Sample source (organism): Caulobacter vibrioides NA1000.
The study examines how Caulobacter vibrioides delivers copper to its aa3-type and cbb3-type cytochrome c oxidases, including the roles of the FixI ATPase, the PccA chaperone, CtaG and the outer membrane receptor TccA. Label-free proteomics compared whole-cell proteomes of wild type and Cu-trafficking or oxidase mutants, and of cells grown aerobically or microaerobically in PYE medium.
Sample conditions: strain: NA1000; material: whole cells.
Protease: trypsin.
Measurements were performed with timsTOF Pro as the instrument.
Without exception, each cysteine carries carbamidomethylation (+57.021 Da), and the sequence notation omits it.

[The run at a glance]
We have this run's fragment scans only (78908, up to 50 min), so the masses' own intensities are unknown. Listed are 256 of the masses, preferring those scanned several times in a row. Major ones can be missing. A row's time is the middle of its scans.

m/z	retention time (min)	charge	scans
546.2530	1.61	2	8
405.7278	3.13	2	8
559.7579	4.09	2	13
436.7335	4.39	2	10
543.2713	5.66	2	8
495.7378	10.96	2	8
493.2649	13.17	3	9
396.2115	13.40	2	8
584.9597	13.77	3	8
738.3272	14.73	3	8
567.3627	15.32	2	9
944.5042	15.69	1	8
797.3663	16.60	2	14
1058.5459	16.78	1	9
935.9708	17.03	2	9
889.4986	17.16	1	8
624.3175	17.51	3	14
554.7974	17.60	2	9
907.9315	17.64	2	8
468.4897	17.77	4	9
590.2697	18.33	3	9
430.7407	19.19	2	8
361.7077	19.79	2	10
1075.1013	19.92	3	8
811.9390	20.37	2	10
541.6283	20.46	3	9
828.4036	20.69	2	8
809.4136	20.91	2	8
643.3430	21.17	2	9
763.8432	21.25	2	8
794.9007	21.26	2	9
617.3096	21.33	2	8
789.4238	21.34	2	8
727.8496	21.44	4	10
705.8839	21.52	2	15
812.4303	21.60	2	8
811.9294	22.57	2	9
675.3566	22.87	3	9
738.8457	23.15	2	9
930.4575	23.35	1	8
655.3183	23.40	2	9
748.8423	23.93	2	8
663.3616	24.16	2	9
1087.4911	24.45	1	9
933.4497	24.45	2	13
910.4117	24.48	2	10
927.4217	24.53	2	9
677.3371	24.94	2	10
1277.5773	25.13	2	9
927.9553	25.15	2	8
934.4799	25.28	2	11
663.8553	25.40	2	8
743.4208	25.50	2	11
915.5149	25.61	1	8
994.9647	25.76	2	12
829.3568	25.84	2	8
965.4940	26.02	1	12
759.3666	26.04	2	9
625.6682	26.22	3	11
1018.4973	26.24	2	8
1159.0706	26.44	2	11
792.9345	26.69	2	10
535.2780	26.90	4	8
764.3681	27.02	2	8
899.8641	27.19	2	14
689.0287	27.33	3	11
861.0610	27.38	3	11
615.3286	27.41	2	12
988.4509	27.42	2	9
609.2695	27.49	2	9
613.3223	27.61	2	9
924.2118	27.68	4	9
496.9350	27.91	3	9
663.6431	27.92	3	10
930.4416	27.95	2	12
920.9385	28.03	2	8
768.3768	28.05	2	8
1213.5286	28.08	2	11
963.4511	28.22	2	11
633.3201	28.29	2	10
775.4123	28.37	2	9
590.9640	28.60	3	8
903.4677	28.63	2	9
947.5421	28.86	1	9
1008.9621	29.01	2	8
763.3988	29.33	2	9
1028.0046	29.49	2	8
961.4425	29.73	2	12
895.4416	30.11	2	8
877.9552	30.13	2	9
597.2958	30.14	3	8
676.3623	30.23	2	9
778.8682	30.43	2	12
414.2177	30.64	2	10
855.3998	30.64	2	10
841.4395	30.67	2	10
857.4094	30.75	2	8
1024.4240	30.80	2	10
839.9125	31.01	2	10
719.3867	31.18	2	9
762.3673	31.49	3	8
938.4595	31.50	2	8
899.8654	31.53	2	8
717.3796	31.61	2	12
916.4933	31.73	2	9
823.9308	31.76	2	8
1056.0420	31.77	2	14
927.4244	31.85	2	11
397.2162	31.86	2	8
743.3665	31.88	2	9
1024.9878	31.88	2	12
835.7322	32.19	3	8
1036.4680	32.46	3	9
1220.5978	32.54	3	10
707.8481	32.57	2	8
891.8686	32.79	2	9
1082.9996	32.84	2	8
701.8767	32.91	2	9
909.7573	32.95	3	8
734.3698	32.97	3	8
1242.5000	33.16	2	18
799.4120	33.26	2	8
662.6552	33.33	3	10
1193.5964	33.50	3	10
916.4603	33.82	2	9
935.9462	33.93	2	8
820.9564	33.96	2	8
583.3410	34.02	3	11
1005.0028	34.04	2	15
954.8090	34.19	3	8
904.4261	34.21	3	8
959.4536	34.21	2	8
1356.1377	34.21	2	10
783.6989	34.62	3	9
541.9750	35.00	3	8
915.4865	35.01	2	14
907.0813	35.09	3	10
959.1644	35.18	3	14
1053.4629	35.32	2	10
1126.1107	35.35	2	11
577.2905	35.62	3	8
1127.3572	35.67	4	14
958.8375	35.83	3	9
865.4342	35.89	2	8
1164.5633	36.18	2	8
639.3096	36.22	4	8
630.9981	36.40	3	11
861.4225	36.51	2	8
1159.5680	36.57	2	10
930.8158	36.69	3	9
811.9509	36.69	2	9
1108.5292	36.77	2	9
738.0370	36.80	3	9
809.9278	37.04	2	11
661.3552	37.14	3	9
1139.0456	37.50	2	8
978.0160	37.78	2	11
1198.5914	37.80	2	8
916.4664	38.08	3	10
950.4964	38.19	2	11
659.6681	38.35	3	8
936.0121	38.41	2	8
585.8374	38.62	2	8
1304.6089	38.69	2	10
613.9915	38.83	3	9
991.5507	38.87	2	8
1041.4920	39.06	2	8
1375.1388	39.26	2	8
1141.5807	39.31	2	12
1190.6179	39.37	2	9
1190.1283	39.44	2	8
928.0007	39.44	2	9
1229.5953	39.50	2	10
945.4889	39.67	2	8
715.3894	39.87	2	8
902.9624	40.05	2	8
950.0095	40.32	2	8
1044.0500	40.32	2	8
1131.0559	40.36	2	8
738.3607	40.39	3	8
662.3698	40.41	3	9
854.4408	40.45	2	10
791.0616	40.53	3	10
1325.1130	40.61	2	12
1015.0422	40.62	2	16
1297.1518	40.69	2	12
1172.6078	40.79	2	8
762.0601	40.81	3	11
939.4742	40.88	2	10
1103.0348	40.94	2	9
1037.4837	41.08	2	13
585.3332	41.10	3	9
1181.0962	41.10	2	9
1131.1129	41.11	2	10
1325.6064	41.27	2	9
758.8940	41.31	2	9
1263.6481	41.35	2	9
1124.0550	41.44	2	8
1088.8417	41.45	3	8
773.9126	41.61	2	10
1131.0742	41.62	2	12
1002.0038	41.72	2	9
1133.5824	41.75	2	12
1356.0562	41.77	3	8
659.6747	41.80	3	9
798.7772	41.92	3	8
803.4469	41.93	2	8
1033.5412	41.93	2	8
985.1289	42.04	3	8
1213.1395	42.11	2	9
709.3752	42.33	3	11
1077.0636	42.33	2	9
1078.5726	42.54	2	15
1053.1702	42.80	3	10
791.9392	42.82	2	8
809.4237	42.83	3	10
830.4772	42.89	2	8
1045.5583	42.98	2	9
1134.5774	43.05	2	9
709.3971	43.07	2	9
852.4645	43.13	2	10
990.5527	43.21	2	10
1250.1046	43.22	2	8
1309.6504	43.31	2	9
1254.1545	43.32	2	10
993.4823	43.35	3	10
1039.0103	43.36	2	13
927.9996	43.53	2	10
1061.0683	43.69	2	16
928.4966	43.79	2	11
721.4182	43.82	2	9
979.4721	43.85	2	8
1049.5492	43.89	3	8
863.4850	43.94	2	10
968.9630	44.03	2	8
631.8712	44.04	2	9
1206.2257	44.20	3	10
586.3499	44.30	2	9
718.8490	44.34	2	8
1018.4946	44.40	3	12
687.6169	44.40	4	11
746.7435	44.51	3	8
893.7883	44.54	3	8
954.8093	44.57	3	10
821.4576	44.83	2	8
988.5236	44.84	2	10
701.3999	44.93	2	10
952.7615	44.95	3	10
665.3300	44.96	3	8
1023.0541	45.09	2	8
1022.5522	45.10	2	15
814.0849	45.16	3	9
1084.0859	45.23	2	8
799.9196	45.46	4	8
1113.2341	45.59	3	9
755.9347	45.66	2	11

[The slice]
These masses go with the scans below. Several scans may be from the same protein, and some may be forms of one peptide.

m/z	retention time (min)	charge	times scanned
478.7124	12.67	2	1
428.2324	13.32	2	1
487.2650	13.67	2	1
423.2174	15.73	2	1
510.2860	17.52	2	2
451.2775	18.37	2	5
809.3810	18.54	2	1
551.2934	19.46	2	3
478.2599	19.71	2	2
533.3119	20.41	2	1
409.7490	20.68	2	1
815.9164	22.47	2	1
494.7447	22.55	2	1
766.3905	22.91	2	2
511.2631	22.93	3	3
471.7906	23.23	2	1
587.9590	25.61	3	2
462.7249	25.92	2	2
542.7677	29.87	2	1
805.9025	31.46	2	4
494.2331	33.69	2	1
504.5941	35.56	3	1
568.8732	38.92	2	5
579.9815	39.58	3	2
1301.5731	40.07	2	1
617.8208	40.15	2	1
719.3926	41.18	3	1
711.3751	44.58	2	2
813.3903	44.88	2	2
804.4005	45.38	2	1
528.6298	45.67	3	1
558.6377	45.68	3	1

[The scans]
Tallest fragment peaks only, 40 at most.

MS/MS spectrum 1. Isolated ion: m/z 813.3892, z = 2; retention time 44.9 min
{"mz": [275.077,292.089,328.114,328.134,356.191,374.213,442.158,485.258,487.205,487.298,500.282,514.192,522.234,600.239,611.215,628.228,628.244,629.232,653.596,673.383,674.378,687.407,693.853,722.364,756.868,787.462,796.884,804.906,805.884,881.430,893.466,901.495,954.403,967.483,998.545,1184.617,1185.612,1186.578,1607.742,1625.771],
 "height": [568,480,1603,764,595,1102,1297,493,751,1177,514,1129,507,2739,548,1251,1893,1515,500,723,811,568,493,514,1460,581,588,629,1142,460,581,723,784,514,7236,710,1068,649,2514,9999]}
ID: NPDDWPDLWIAAGR
ID confidence: 90%
Peak identities:
328.11 internal-PDD
374.21 y4
442.16 b4
487.30 y5
514.19 internal-PDDW
600.24 a5
611.22 b5-17
628.24 b5
673.38 y6
901.50 y8
998.55 y9
1184.62 y10
1625.77 precursor

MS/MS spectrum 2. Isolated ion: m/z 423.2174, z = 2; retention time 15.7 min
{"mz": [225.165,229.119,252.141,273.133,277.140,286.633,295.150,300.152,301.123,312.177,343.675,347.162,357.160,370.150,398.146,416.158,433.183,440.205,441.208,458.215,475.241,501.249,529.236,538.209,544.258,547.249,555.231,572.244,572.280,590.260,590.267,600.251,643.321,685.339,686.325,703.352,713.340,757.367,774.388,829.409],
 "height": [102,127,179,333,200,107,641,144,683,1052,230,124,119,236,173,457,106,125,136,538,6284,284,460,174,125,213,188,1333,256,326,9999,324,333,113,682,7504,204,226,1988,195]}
ID: AALDYHR
ID confidence: 99%
Peak identities:
229.12 internal-LD
286.63 y4-18(2+)
295.15 y2-17
312.18 y2
416.16 internal-DYH
458.22 y3-17
475.24 y3
529.24 internal-LDYH
590.27 y4
685.34 y5-18
686.33 y5-17
703.35 y5
757.37 y6-17
774.39 y6

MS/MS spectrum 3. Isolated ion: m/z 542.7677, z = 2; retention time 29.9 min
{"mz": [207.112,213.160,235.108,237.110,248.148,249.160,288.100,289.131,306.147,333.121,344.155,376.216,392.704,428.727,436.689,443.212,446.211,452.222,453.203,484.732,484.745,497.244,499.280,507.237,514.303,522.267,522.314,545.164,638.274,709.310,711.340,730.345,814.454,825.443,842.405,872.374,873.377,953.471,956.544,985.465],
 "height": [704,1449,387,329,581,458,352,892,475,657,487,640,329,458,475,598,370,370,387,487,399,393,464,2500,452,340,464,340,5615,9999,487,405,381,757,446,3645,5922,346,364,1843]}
ID: VLYAMSNMR
ID confidence: 99%
Peak identities:
207.11 internal-YA-28
213.16 b2
235.11 internal-YA
289.13 y2-17
333.12 internal-MSN
376.22 b3
436.69 y7(2+)
507.24 y4
638.27 y5
709.31 y6
872.37 y7
985.47 y8

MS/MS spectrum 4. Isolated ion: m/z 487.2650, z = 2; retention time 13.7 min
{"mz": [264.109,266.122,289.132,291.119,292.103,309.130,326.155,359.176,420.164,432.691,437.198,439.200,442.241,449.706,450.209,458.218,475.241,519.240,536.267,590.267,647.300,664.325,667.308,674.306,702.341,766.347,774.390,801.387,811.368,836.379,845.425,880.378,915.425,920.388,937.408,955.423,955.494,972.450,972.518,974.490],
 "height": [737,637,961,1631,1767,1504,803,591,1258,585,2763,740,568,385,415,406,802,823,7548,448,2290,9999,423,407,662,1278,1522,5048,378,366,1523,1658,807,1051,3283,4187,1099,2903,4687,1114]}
Relative to scan 2, this peptide measures about 128.10 Da heavier. Recurring here: that scan's y3, y4 and y6.
ID: KAALDYHR
ID confidence: 90%
Peak identities:
458.22 y3-17
475.24 y3
590.27 y4
774.39 y6
845.43 y7
Further peaks fit a co-eluting peptide: GNHQVMMR, charge 2, m/z 486.73; its peaks: b3 309.13, y3 437.20, y4 536.27, y5 664.33, y6 801.39, y7 915.43

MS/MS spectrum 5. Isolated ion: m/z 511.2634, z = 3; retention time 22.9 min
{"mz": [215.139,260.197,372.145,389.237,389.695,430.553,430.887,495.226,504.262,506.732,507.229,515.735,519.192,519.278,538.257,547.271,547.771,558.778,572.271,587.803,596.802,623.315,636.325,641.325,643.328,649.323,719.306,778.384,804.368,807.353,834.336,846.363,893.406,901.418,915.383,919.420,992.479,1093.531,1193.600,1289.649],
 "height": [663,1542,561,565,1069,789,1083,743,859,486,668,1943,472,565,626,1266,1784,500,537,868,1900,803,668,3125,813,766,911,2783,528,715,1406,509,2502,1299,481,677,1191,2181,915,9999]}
ID: LEPVTVDHHDELK
ID confidence: 99%
Peak identities:
215.14 a2
260.20 y2
389.24 y3
389.70 y6(2+)
430.55 y11(3+)
430.89 y11(3+) iso1
504.26 y4
519.19 internal-HHDE
538.26 y9-18(2+)
547.27 y9(2+)
572.27 b10(2+)
587.80 y10-18(2+)
596.80 y10(2+)
623.32 y5-18
636.33 y11-18(2+)
641.33 y5
778.38 y6
893.41 y7
992.48 y8
1093.53 y9
1289.65 y11

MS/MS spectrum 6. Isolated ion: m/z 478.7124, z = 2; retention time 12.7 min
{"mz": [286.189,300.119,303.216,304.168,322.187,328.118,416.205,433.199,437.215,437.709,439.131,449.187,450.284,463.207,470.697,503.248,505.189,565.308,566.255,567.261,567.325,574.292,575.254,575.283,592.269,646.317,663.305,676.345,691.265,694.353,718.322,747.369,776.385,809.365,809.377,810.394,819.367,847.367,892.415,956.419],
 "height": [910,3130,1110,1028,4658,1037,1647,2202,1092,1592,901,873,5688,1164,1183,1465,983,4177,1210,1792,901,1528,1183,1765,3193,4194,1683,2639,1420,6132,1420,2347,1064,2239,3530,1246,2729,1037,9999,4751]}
ID: M[Oxidation]DEDFRK
ID confidence: 99%
Peak identities:
286.19 y2-17
303.22 y2
450.28 y3
565.31 y4
676.35 y5-18
694.35 y5
809.38 y6
956.42 precursor

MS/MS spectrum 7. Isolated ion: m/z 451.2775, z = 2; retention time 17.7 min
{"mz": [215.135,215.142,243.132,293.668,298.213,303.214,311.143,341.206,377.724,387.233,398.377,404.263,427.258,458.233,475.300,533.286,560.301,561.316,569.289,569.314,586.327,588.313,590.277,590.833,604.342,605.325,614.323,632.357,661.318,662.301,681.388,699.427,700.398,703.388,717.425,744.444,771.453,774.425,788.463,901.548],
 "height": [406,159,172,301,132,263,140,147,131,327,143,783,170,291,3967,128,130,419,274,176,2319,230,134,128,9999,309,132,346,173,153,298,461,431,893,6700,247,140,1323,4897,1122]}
ID: LAIEATKR
ID confidence: 99%
Peak identities:
243.13 internal-IE
293.67 y5-18(2+)
298.21 b3
303.21 y2
387.23 y3-17
404.26 y3
427.26 b4
475.30 y4
586.33 y5-18
604.34 y5
700.40 y6-17
717.43 y6
788.46 y7
901.55 precursor

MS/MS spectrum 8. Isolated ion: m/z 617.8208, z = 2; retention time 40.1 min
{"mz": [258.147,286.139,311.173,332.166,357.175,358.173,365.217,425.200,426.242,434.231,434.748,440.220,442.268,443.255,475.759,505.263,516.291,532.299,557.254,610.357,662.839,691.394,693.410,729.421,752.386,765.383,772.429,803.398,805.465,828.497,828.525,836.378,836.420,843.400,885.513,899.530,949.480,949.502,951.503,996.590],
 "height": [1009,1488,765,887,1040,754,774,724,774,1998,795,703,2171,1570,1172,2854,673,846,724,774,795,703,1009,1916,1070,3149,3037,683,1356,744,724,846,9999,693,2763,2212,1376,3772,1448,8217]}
ID: DGILAM[Oxidation]LASEAK
ID confidence: 90%
Peak identities:
258.15 a3
286.14 b3
332.17 internal-LAM[Oxidation]
434.23 y4
505.26 y5
765.38 y7
836.42 y8
949.50 y9

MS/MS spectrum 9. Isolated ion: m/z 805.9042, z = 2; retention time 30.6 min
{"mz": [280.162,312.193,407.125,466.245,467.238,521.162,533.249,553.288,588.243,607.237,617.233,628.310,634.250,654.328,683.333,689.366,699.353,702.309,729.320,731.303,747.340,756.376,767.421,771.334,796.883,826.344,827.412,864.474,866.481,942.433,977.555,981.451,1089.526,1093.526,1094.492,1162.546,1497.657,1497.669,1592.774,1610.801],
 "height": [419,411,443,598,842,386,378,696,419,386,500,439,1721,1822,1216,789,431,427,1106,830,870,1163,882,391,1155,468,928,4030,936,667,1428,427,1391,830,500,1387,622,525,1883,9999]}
ID: M[Oxidation]SGDNILPITGSPHR
ID confidence: 99%
Peak identities:
312.19 internal-PIT
407.13 b4
553.29 y5
617.23 b6-17
634.25 b6
654.33 y6
729.32 b7-18
747.34 b7
767.42 y7
864.47 y8
977.56 y9
1610.80 precursor

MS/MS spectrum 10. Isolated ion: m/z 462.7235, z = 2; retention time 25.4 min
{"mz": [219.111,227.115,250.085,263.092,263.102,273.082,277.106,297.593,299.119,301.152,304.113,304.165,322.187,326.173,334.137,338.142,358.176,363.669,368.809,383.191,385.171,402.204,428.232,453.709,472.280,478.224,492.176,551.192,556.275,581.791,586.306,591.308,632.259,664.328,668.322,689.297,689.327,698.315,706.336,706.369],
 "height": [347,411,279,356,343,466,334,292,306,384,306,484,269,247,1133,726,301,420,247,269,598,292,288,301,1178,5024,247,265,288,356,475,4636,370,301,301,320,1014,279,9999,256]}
ID: AFDLSSER
ID confidence: 99%
Peak identities:
219.11 b2
263.10 internal-FD
304.11 internal-SSE
304.17 y2
334.14 b3
478.22 y4
591.31 y5
689.30 y6-17
706.34 y6

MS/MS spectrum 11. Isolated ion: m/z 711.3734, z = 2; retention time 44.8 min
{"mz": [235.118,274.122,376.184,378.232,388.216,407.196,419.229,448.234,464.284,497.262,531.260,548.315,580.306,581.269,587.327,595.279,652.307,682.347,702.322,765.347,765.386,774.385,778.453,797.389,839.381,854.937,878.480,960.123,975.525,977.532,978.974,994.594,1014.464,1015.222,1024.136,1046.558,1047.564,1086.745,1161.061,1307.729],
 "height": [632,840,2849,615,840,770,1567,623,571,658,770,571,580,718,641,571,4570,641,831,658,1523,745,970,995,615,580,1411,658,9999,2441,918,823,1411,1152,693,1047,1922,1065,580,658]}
ID: DLFAPLIADYQR
ID confidence: 99%
Peak identities:
376.18 b3
581.27 y4
652.31 y5
765.39 y6
878.48 y7
975.53 y8
1046.56 y9

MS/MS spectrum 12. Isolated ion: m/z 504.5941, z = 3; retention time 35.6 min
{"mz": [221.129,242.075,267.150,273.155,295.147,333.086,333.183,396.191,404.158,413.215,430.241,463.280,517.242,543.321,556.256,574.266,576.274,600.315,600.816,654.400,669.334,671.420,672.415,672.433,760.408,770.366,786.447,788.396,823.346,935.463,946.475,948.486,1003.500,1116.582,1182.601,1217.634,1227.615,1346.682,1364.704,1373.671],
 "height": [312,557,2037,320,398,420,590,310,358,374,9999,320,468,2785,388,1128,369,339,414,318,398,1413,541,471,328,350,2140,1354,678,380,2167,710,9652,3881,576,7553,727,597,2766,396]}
ID: FFTLGCDKLPSAR
ID confidence: 99%
Peak identities:
267.15 a2
295.15 b2
333.09 internal-GCD
333.18 y3
396.19 b3
404.16 internal-CDK
413.22 y4-17
430.24 y4
517.24 internal-CDKL
543.32 y5
600.32 y11-18(2+)
600.82 y11-17(2+)
654.40 y6-17
669.33 b12(2+)
671.42 y6
786.45 y7
823.35 b7-18
946.48 y8
1003.50 y9
1116.58 y10
1217.63 y11
1346.68 y12-18
1364.70 y12

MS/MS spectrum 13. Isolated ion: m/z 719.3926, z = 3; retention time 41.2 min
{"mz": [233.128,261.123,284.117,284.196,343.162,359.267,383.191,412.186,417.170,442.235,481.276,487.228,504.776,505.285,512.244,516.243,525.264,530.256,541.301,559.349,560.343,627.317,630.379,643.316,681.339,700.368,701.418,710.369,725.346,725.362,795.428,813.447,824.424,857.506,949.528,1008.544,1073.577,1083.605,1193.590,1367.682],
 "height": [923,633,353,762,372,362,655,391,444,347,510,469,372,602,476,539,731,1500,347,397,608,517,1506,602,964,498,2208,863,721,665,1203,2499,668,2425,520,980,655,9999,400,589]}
ID: ALVTNSNLPYPEGVAAAEVLK
ID confidence: 90%
Peak identities:
233.13 internal-PY-28
261.12 internal-PY
284.20 b3
343.16 internal-AAAE
359.27 y3
383.19 internal-PEGV
417.17 internal-TNSN
481.28 b5-18
525.26 internal-PEGVAA
559.35 y5
630.38 y6
700.37 b7
701.42 y7
795.43 b8-18
813.45 b8
857.51 y9
1073.58 b10
1083.61 y11

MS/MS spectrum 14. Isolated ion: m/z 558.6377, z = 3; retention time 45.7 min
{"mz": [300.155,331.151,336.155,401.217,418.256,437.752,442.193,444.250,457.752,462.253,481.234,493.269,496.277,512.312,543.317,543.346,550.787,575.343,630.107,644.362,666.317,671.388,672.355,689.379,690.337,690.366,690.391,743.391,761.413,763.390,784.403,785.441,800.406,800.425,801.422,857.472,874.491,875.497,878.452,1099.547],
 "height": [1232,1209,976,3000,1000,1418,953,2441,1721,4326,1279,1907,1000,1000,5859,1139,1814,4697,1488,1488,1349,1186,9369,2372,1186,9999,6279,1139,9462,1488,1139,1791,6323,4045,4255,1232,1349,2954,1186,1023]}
ID: KSDLVEQLADLIDSK
ID confidence: 99%
Peak identities:
300.16 internal-LAD
437.75 y8(2+)
444.25 b4
462.25 y4
493.27 y9-17(2+)
543.32 b5
575.34 y5
644.36 a6
672.36 b6
690.37 y6
743.39 y7-18
761.41 y7
800.41 b7
857.47 y8-17
874.49 y8
1099.55 b10

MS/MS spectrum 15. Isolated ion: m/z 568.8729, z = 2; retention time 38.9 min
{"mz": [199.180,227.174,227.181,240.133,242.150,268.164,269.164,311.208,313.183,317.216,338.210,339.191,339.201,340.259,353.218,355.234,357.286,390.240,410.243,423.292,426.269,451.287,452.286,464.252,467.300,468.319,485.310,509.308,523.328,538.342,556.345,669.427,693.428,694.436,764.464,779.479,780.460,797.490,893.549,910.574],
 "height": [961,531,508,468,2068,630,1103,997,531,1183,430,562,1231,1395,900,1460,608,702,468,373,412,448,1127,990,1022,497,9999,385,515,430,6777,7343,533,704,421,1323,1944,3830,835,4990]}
ID: LILQIAPAVAK
ID confidence: 99%
Peak identities:
199.18 a2
227.17 b2
240.13 internal-APA
242.15 internal-LQ
268.16 internal-PAV
317.22 y3
339.20 internal-APAV
340.26 b3
353.22 internal-IAPA
355.23 internal-ILQ
426.27 internal-LQIA
451.29 b4-17
468.32 b4
485.31 y5
556.35 y6
669.43 y7
780.46 y8-17
797.49 y8
893.55 y9-17
910.57 y9

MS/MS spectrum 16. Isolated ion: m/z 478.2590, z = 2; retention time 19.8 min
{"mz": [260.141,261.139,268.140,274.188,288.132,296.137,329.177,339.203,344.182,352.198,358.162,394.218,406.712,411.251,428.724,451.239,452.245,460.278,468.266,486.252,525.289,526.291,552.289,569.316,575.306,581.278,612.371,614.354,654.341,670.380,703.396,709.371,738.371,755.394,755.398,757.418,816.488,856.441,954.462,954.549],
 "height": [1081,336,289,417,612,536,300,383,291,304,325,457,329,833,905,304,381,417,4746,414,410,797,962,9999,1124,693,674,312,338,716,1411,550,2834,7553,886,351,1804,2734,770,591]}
ID: VTWTGHVR
ID confidence: 99%
Peak identities:
260.14 internal-TW-28
274.19 y2
288.13 internal-TW
296.14 internal-TGH
394.22 y3-17
411.25 y3
428.72 y7(2+)
451.24 y4-17
468.27 y4
552.29 y5-17
569.32 y5
738.37 y6-17
755.39 y6
856.44 y7

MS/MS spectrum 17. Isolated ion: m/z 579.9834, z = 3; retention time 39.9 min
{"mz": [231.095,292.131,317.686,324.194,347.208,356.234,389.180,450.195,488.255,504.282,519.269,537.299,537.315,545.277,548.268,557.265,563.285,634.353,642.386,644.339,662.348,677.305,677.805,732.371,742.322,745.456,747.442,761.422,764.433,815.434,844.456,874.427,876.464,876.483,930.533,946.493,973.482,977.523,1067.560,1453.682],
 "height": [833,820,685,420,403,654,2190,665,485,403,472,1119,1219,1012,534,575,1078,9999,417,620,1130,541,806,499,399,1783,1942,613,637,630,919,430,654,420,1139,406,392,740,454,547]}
ID: GTYQIVVTEIPYQVK
ID confidence: 99%
Peak identities:
292.13 internal-YQ
317.69 y5(2+)
389.18 internal-PYQ
450.20 b4
504.28 internal-YQIV
537.30 y4
545.28 b5-18
563.29 b5
634.35 y5
644.34 b6-18
662.35 b6
747.44 y6
761.42 b7
844.46 b8-18
876.48 y7
973.48 b9-18
977.52 y8

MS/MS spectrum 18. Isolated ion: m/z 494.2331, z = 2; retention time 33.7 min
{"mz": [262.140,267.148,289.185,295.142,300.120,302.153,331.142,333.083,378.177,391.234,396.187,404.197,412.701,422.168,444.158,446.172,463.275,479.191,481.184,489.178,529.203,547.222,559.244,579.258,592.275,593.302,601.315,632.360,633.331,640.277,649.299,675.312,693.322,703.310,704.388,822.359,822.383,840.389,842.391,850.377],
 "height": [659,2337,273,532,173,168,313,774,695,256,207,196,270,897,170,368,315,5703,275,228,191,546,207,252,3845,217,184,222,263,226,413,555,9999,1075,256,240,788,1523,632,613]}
Compared with scan 12, this peptide measures about 524.31 Da lighter. Shared peaks include scan 12's b2 and b3. Moved by the same mass: that scan's y7 to 262.14 (y2 here), y8 to 422.17 (y3 here), y9 to 479.19 (y4 here), y10 to 592.28 (y5 here), y11 to 693.32 (y6 here).
ID: FFTLGCDK
ID confidence: 99%
Peak identities:
262.14 y2
267.15 a2
295.14 b2
331.14 internal-LGC
333.08 internal-GCD
378.18 b3-18
396.19 b3
422.17 y3
446.17 internal-LGCD
479.19 y4
592.28 y5
675.31 y6-18
693.32 y6
822.38 y7-18
840.39 y7

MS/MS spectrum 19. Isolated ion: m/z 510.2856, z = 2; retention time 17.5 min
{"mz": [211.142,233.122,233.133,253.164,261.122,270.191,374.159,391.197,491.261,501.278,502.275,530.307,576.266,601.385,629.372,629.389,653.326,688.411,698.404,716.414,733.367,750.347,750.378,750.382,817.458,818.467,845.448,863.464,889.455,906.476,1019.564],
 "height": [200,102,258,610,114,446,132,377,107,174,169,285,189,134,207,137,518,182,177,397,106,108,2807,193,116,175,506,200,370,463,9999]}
ID: IRPYVSER
ID confidence: 99%
Peak identities:
253.16 b2-17
270.19 b2
391.20 y3
501.28 precursor-18(2+)
530.31 b4
576.27 internal-PYVSE
629.37 b5
653.33 y5
688.41 a6
698.40 b6-18
716.41 b6
750.38 y6
817.46 a7
845.45 b7
889.46 y7-17
906.48 y7
1019.56 precursor

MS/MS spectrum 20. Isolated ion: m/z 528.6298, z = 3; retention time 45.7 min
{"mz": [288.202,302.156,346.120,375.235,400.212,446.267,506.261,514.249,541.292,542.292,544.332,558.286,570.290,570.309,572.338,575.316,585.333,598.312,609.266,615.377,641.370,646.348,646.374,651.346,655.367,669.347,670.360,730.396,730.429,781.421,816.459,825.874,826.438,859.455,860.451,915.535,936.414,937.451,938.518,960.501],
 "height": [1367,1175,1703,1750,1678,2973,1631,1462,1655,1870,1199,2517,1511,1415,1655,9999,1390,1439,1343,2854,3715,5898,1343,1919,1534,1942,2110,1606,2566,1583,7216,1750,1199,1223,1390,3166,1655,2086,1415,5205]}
ID: AGIEAQVVGLAEAISR
ID confidence: 90%
Peak identities:
375.24 y3
400.21 y8-17(2+)
446.27 y4
542.29 a6
558.29 y5-17
570.29 b6
575.32 y5
646.35 y6
651.35 b7-18
669.35 b7
816.46 y8
915.54 y9
938.52 b10

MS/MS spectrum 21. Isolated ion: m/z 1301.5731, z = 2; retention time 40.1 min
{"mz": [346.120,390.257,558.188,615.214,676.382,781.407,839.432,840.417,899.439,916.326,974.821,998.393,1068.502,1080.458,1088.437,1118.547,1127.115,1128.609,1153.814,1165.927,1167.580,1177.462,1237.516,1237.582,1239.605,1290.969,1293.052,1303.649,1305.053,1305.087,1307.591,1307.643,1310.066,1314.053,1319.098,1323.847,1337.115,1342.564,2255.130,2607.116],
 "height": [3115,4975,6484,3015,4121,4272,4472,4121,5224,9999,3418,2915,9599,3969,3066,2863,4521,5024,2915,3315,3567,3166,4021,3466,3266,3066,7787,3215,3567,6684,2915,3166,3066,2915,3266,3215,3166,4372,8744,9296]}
ID: GACGPDGWDVAYDAVGGDYSEATIR
ID confidence: 90%
Peak identities:
346.12 b4
558.19 b6
615.21 b7
839.43 y7
916.33 b9
1068.50 y10
1080.46 y20(2+)
1167.58 y11
1237.52 y23(2+)
1293.05 precursor-17(2+)

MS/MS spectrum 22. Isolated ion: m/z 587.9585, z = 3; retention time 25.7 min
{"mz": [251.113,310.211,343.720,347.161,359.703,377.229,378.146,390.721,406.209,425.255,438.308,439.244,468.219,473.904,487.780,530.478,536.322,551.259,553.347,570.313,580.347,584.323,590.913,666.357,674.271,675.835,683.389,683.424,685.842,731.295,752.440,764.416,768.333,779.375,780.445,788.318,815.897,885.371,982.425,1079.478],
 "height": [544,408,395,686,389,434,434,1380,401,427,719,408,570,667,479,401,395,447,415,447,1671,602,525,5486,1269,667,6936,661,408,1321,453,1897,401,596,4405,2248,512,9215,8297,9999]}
ID: MNKPVLPPPGGPDDGDR
ID confidence: 99%
Peak identities:
310.21 internal-PVL
347.16 y3
390.72 b7(2+)
406.21 internal-PPPGG
438.31 internal-KPVL
439.24 b8(2+)
487.78 b9(2+)
570.31 b5
584.32 b12-18(2+)
666.36 b6-17
674.27 y6
683.39 b6
685.84 y14-18(2+)
731.30 y7
780.45 b7
788.32 y8
815.90 y16(2+)
885.37 y9
982.43 y10
1079.48 y11

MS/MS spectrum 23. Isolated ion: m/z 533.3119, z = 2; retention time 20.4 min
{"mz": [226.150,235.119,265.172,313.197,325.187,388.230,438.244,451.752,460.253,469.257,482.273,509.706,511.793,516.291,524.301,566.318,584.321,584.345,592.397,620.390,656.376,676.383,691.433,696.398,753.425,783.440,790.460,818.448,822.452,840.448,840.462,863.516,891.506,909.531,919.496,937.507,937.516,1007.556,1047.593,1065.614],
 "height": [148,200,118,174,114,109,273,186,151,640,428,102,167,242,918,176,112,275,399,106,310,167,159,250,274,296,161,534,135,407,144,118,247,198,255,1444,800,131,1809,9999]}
ID: RGVPPIAAER
ID confidence: 90%
Peak identities:
313.20 b3
524.30 precursor-18(2+)
592.40 a6
620.39 b6
656.38 y6
691.43 b7
753.43 y7
863.52 a9
891.51 b9
909.53 y9
1065.61 precursor

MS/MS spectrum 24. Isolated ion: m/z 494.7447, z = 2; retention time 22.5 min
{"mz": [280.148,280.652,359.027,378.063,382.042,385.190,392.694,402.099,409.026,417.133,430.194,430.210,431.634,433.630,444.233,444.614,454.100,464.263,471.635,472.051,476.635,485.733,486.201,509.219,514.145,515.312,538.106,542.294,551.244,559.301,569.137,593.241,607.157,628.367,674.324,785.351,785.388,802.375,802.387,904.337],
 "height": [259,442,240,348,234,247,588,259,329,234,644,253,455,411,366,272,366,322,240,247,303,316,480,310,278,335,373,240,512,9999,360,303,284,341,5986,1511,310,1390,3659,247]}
ID: SVQDPTWR
ID confidence: 90%
Peak identities:
280.15 y4(2+)
385.19 internal-PTW
392.69 y6-18(2+)
430.19 b4
444.23 y3-18
485.73 precursor-18(2+)
559.30 y4
674.32 y5
785.35 y6-17
802.39 y6

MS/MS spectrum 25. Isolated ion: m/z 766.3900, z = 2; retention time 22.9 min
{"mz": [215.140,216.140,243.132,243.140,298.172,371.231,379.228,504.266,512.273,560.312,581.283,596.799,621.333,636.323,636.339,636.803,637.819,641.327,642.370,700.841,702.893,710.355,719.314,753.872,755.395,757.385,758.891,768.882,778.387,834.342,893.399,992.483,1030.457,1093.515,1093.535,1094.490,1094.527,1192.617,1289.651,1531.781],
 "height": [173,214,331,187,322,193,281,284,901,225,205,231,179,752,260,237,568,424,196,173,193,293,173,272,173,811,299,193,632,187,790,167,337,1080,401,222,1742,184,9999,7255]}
The same neutral mass as scan 5, in a different charge state and at about the same time. Recurring here: scan 5's y4, y5, y6, y7, y8, y9, y10(2+) and y11.
ID: LEPVTVDHHDELK
ID confidence: 99%
Peak identities:
215.14 a2
243.13 b2
371.23 y3-18
504.27 y4
512.27 internal-PVTVD
596.80 y10(2+)
636.32 y11-18(2+)
636.80 b11(2+)
641.33 y5
700.84 y12-18(2+)
757.39 precursor-18(2+)
778.39 y6
893.40 y7
992.48 y8
1093.54 y9
1192.62 y10
1289.65 y11
1531.78 precursor

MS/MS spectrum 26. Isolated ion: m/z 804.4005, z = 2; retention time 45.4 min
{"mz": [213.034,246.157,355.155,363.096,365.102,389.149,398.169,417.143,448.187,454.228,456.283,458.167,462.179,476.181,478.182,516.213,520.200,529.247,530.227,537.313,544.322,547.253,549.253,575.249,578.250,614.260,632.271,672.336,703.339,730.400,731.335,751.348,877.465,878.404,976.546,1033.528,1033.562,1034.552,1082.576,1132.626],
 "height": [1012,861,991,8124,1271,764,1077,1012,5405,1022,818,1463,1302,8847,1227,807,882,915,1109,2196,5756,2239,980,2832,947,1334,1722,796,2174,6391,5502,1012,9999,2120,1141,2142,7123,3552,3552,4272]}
ID: SCDIVGVFWGAAVAR
ID confidence: 99%
Peak identities:
246.16 y2
363.10 b3
389.15 internal-CDI
448.19 a4
458.17 b4-18
476.18 b4
544.32 y6
547.25 a5
575.25 b5
614.26 b6-18
632.27 b6
730.40 y7
731.34 b7
877.47 y8
878.40 b8
976.55 y9
1033.56 y10
1132.63 y11

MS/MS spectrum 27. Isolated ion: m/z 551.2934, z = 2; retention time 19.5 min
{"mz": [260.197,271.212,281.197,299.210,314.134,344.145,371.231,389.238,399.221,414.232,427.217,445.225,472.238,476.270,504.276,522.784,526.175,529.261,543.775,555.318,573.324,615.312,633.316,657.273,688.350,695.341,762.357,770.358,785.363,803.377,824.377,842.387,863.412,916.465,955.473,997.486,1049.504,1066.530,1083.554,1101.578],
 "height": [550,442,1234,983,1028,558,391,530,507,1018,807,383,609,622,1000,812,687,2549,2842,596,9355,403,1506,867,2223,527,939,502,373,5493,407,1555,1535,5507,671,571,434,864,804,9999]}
ID: GKIDDPSELK
ID confidence: 99%
Peak identities:
260.20 y2
271.21 a3
281.20 b3-18
299.21 b3
314.13 internal-PSE
344.15 internal-IDD
371.23 y3-18
389.24 y3
414.23 b4
427.22 internal-PSEL
472.24 internal-KIDD
476.27 y4
522.78 y9(2+)
529.26 b5
555.32 y5-18
573.32 y5
688.35 y6
695.34 b7-18
785.36 y7-18
803.38 y7
824.38 b8-18
842.39 b8
916.47 y8
955.47 b9
1101.58 precursor

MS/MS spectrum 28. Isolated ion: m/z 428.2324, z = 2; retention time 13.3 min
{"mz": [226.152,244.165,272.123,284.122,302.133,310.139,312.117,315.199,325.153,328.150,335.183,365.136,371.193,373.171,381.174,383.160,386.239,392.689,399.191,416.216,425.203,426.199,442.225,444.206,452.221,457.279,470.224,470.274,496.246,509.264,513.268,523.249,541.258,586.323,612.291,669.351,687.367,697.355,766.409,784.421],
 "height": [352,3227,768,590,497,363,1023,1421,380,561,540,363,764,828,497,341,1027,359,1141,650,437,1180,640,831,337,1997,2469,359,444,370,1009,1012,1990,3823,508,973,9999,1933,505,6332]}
ID: APTEAAAPK
ID confidence: 99%
Peak identities:
244.17 y2
272.12 internal-EAA
284.12 internal-TEA-18
302.13 internal-TEA
310.14 internal-PTE-18
315.20 y3
328.15 internal-PTE
335.18 y7-18(2+)
371.19 a4
373.17 internal-TEAA
381.17 b4-18
386.24 y4
399.19 b4
452.22 b5-18
457.28 y5
470.22 b5
513.27 a6
523.25 b6-18
541.26 b6
586.32 y6
612.29 b7
669.35 y7-18
687.37 y7
766.41 y8-18
784.42 y8

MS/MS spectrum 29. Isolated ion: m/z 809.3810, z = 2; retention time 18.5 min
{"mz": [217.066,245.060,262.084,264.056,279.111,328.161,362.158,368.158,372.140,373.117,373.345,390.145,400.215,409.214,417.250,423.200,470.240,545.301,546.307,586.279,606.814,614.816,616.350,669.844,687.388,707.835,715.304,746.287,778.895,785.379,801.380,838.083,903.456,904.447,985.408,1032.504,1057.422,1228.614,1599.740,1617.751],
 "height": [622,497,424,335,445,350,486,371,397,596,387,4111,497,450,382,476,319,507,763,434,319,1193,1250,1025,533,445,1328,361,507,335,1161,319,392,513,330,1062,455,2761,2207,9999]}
ID: M[Oxidation]NQPVETDAAQQAAK
ID confidence: 99%
Peak identities:
245.06 b2-17
262.08 b2
328.16 internal-AQQ
372.14 b3-18
373.12 b3-17
390.15 b3
400.22 y4-17
417.25 y4
423.20 b4-64
545.30 y5
614.82 y12(2+)
616.35 y6
669.84 y13-18(2+)
687.39 y7
715.30 b6
785.38 y8-17
903.46 y9
985.41 b9-17
1032.50 y10
1228.61 y12
1617.75 precursor

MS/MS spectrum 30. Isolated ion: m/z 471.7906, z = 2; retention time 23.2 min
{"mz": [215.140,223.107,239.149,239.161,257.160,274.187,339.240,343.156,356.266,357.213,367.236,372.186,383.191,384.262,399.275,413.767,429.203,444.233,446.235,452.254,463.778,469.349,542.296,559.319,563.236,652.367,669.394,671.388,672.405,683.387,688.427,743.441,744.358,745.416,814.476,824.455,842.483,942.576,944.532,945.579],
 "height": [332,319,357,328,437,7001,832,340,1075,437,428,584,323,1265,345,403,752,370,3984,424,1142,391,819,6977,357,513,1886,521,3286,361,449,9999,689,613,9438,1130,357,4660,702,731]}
ID: KAALLGDVR
ID confidence: 99%
Peak identities:
257.16 y2-17
274.19 y2
356.27 a4
367.24 b4-17
372.19 y3-17
384.26 b4
429.20 y4-17
446.24 y4
542.30 y5-17
559.32 y5
652.37 b7-17
669.39 b7
672.41 y6
743.44 y7
814.48 y8
942.58 precursor

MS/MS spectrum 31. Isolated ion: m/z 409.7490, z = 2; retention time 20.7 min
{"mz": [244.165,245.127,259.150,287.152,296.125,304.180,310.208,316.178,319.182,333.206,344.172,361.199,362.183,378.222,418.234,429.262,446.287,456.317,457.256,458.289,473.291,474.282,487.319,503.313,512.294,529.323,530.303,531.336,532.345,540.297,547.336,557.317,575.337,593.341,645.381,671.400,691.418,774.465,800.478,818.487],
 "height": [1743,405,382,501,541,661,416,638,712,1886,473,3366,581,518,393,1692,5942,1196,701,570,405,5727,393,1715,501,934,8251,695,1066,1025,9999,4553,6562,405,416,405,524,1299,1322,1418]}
ID: RFGLTPK
ID confidence: 95%
Peak identities:
244.17 y2
287.15 b2-17
304.18 b2
333.21 a3
344.17 b3-17
361.20 b3
446.29 a4
457.26 b4-17
458.29 y4
474.28 b4
547.34 a5
557.32 b5-18
575.34 b5
818.49 precursor

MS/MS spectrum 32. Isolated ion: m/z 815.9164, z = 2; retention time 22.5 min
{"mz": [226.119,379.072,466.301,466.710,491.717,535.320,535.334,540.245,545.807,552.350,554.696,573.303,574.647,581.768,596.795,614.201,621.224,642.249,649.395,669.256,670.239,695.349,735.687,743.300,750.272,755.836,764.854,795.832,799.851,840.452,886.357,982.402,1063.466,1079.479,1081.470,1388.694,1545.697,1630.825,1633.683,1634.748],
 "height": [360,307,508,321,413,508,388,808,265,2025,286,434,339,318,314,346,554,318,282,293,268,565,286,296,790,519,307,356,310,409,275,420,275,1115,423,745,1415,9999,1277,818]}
Against scan 22, this peptide measures about 131.04 Da lighter. Recurring here: that scan's y11. Moved by the same mass: that scan's b6 to 552.35 (b5 here), b7 to 649.40 (b6 here).
ID: NKPVLPPPGGPDDGDR
ID confidence: 90%
Peak identities:
226.12 b2-17
491.72 y10(2+)
535.32 b5-17
540.25 y11(2+)
552.35 b5
596.80 y12(2+)
649.40 b6
1079.48 y11
1388.69 y14
1630.83 precursor

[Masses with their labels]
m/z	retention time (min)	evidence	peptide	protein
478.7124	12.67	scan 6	M[Oxidation]DEDFRK	NADP-dependent malic enzyme (A0A0H3CCV7)
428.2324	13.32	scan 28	APTEAAAPK	Nucleoside-diphosphate-sugar epimerase (A0A0H3CAD1)
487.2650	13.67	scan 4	KAALDYHR	NADP-dependent malic enzyme (A0A0H3CCV7)
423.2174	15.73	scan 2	AALDYHR	NADP-dependent malic enzyme (A0A0H3CCV7)
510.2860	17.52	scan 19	IRPYVSER	Quinone oxidoreductase (A0A0H3C4H1)
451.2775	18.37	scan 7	LAIEATKR	NADP-dependent malic enzyme (A0A0H3CCV7)
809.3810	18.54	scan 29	M[Oxidation]NQPVETDAAQQAAK	Uncharacterized protein (A0A0H3CCG4)
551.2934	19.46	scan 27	GKIDDPSELK	parC
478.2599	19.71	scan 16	VTWTGHVR	Ribosomal-protein-alanine acetyltransferase (A0A0H3C652)
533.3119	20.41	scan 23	RGVPPIAAER	NADP-dependent malic enzyme (A0A0H3CCV7)
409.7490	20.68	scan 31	RFGLTPK	NADP-dependent malic enzyme (A0A0H3CCV7)
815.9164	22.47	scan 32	NKPVLPPPGGPDDGDR	parC
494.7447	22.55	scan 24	SVQDPTWR	Cobalt-zinc-cadmium resistance protein czcC (A0A0H3CAK6)
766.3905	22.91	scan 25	LEPVTVDHHDELK	Ribosomal-protein-alanine acetyltransferase (A0A0H3C652)
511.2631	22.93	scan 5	LEPVTVDHHDELK	Ribosomal-protein-alanine acetyltransferase (A0A0H3C652)
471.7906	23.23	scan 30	KAALLGDVR	parC
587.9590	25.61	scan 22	MNKPVLPPPGGPDDGDR	parC
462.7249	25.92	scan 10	AFDLSSER	Nucleoside-diphosphate-sugar epimerase (A0A0H3CAD1)
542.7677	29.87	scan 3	VLYAMSNMR	parC
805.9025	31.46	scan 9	M[Oxidation]SGDNILPITGSPHR	Nucleoside-diphosphate-sugar epimerase (A0A0H3CAD1)
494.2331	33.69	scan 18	FFTLGCDK	parC
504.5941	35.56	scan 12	FFTLGCDKLPSAR	parC
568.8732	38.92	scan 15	LILQIAPAVAK	NADP-dependent malic enzyme (A0A0H3CCV7)
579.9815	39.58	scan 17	GTYQIVVTEIPYQVK	parC
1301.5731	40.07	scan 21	GACGPDGWDVAYDAVGGDYSEATIR	Quinone oxidoreductase (A0A0H3C4H1)
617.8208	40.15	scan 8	DGILAM[Oxidation]LASEAK	parC
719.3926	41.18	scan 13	ALVTNSNLPYPEGVAAAEVLK	Oligopeptide transporter (A0A0H3CBB6)
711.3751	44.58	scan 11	DLFAPLIADYQR	NADP-dependent malic enzyme (A0A0H3CCV7)
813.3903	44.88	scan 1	NPDDWPDLWIAAGR	Nucleoside-diphosphate-sugar epimerase (A0A0H3CAD1)
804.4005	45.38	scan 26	SCDIVGVFWGAAVAR	Quinone oxidoreductase (A0A0H3C4H1)
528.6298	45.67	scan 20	AGIEAQVVGLAEAISR	Nucleoside-diphosphate-sugar epimerase (A0A0H3CAD1)
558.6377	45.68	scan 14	KSDLVEQLADLIDSK	parC

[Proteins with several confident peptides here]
- Scans 1, 9, 10, 20 and 28: 5 peptides of Nucleoside-diphosphate-sugar epimerase (CCNA_02942, A0A0H3CAD1). These scans cover residues 24-39, 82-95, 138-152, 187-194 and 370-378 of its 389 residues.
- Scans 2, 4, 6, 7, 11, 15, 23 and 31: 8 peptides of NADP-dependent malic enzyme (CCNA_02704, A0A0H3CCV7). These scans cover residues 1-14, 21-28, 387-397, 503-514, 519-528 and 620-626 of its 758 residues.
- Scans 3, 8, 12, 14, 17, 18, 22, 27, 30 and 32: 10 peptides of DNA topoisomerase 4 subunit A (parC, O54478). These scans cover residues 1-17, 58-66, 265-303, 460-471, 544-553 and 581-593 of its 759 residues.
- Scans 5, 16 and 25: 2 peptides of Ribosomal-protein-alanine acetyltransferase (CCNA_00727, A0A0H3C652). These scans cover residues 16-28 and 163-170 of its 198 residues.
- Scans 19, 21 and 26: 3 peptides of Quinone oxidoreductase (CCNA_00095, A0A0H3C4H1). These scans cover residues 210-234, 263-277 and 298-305 of its 332 residues.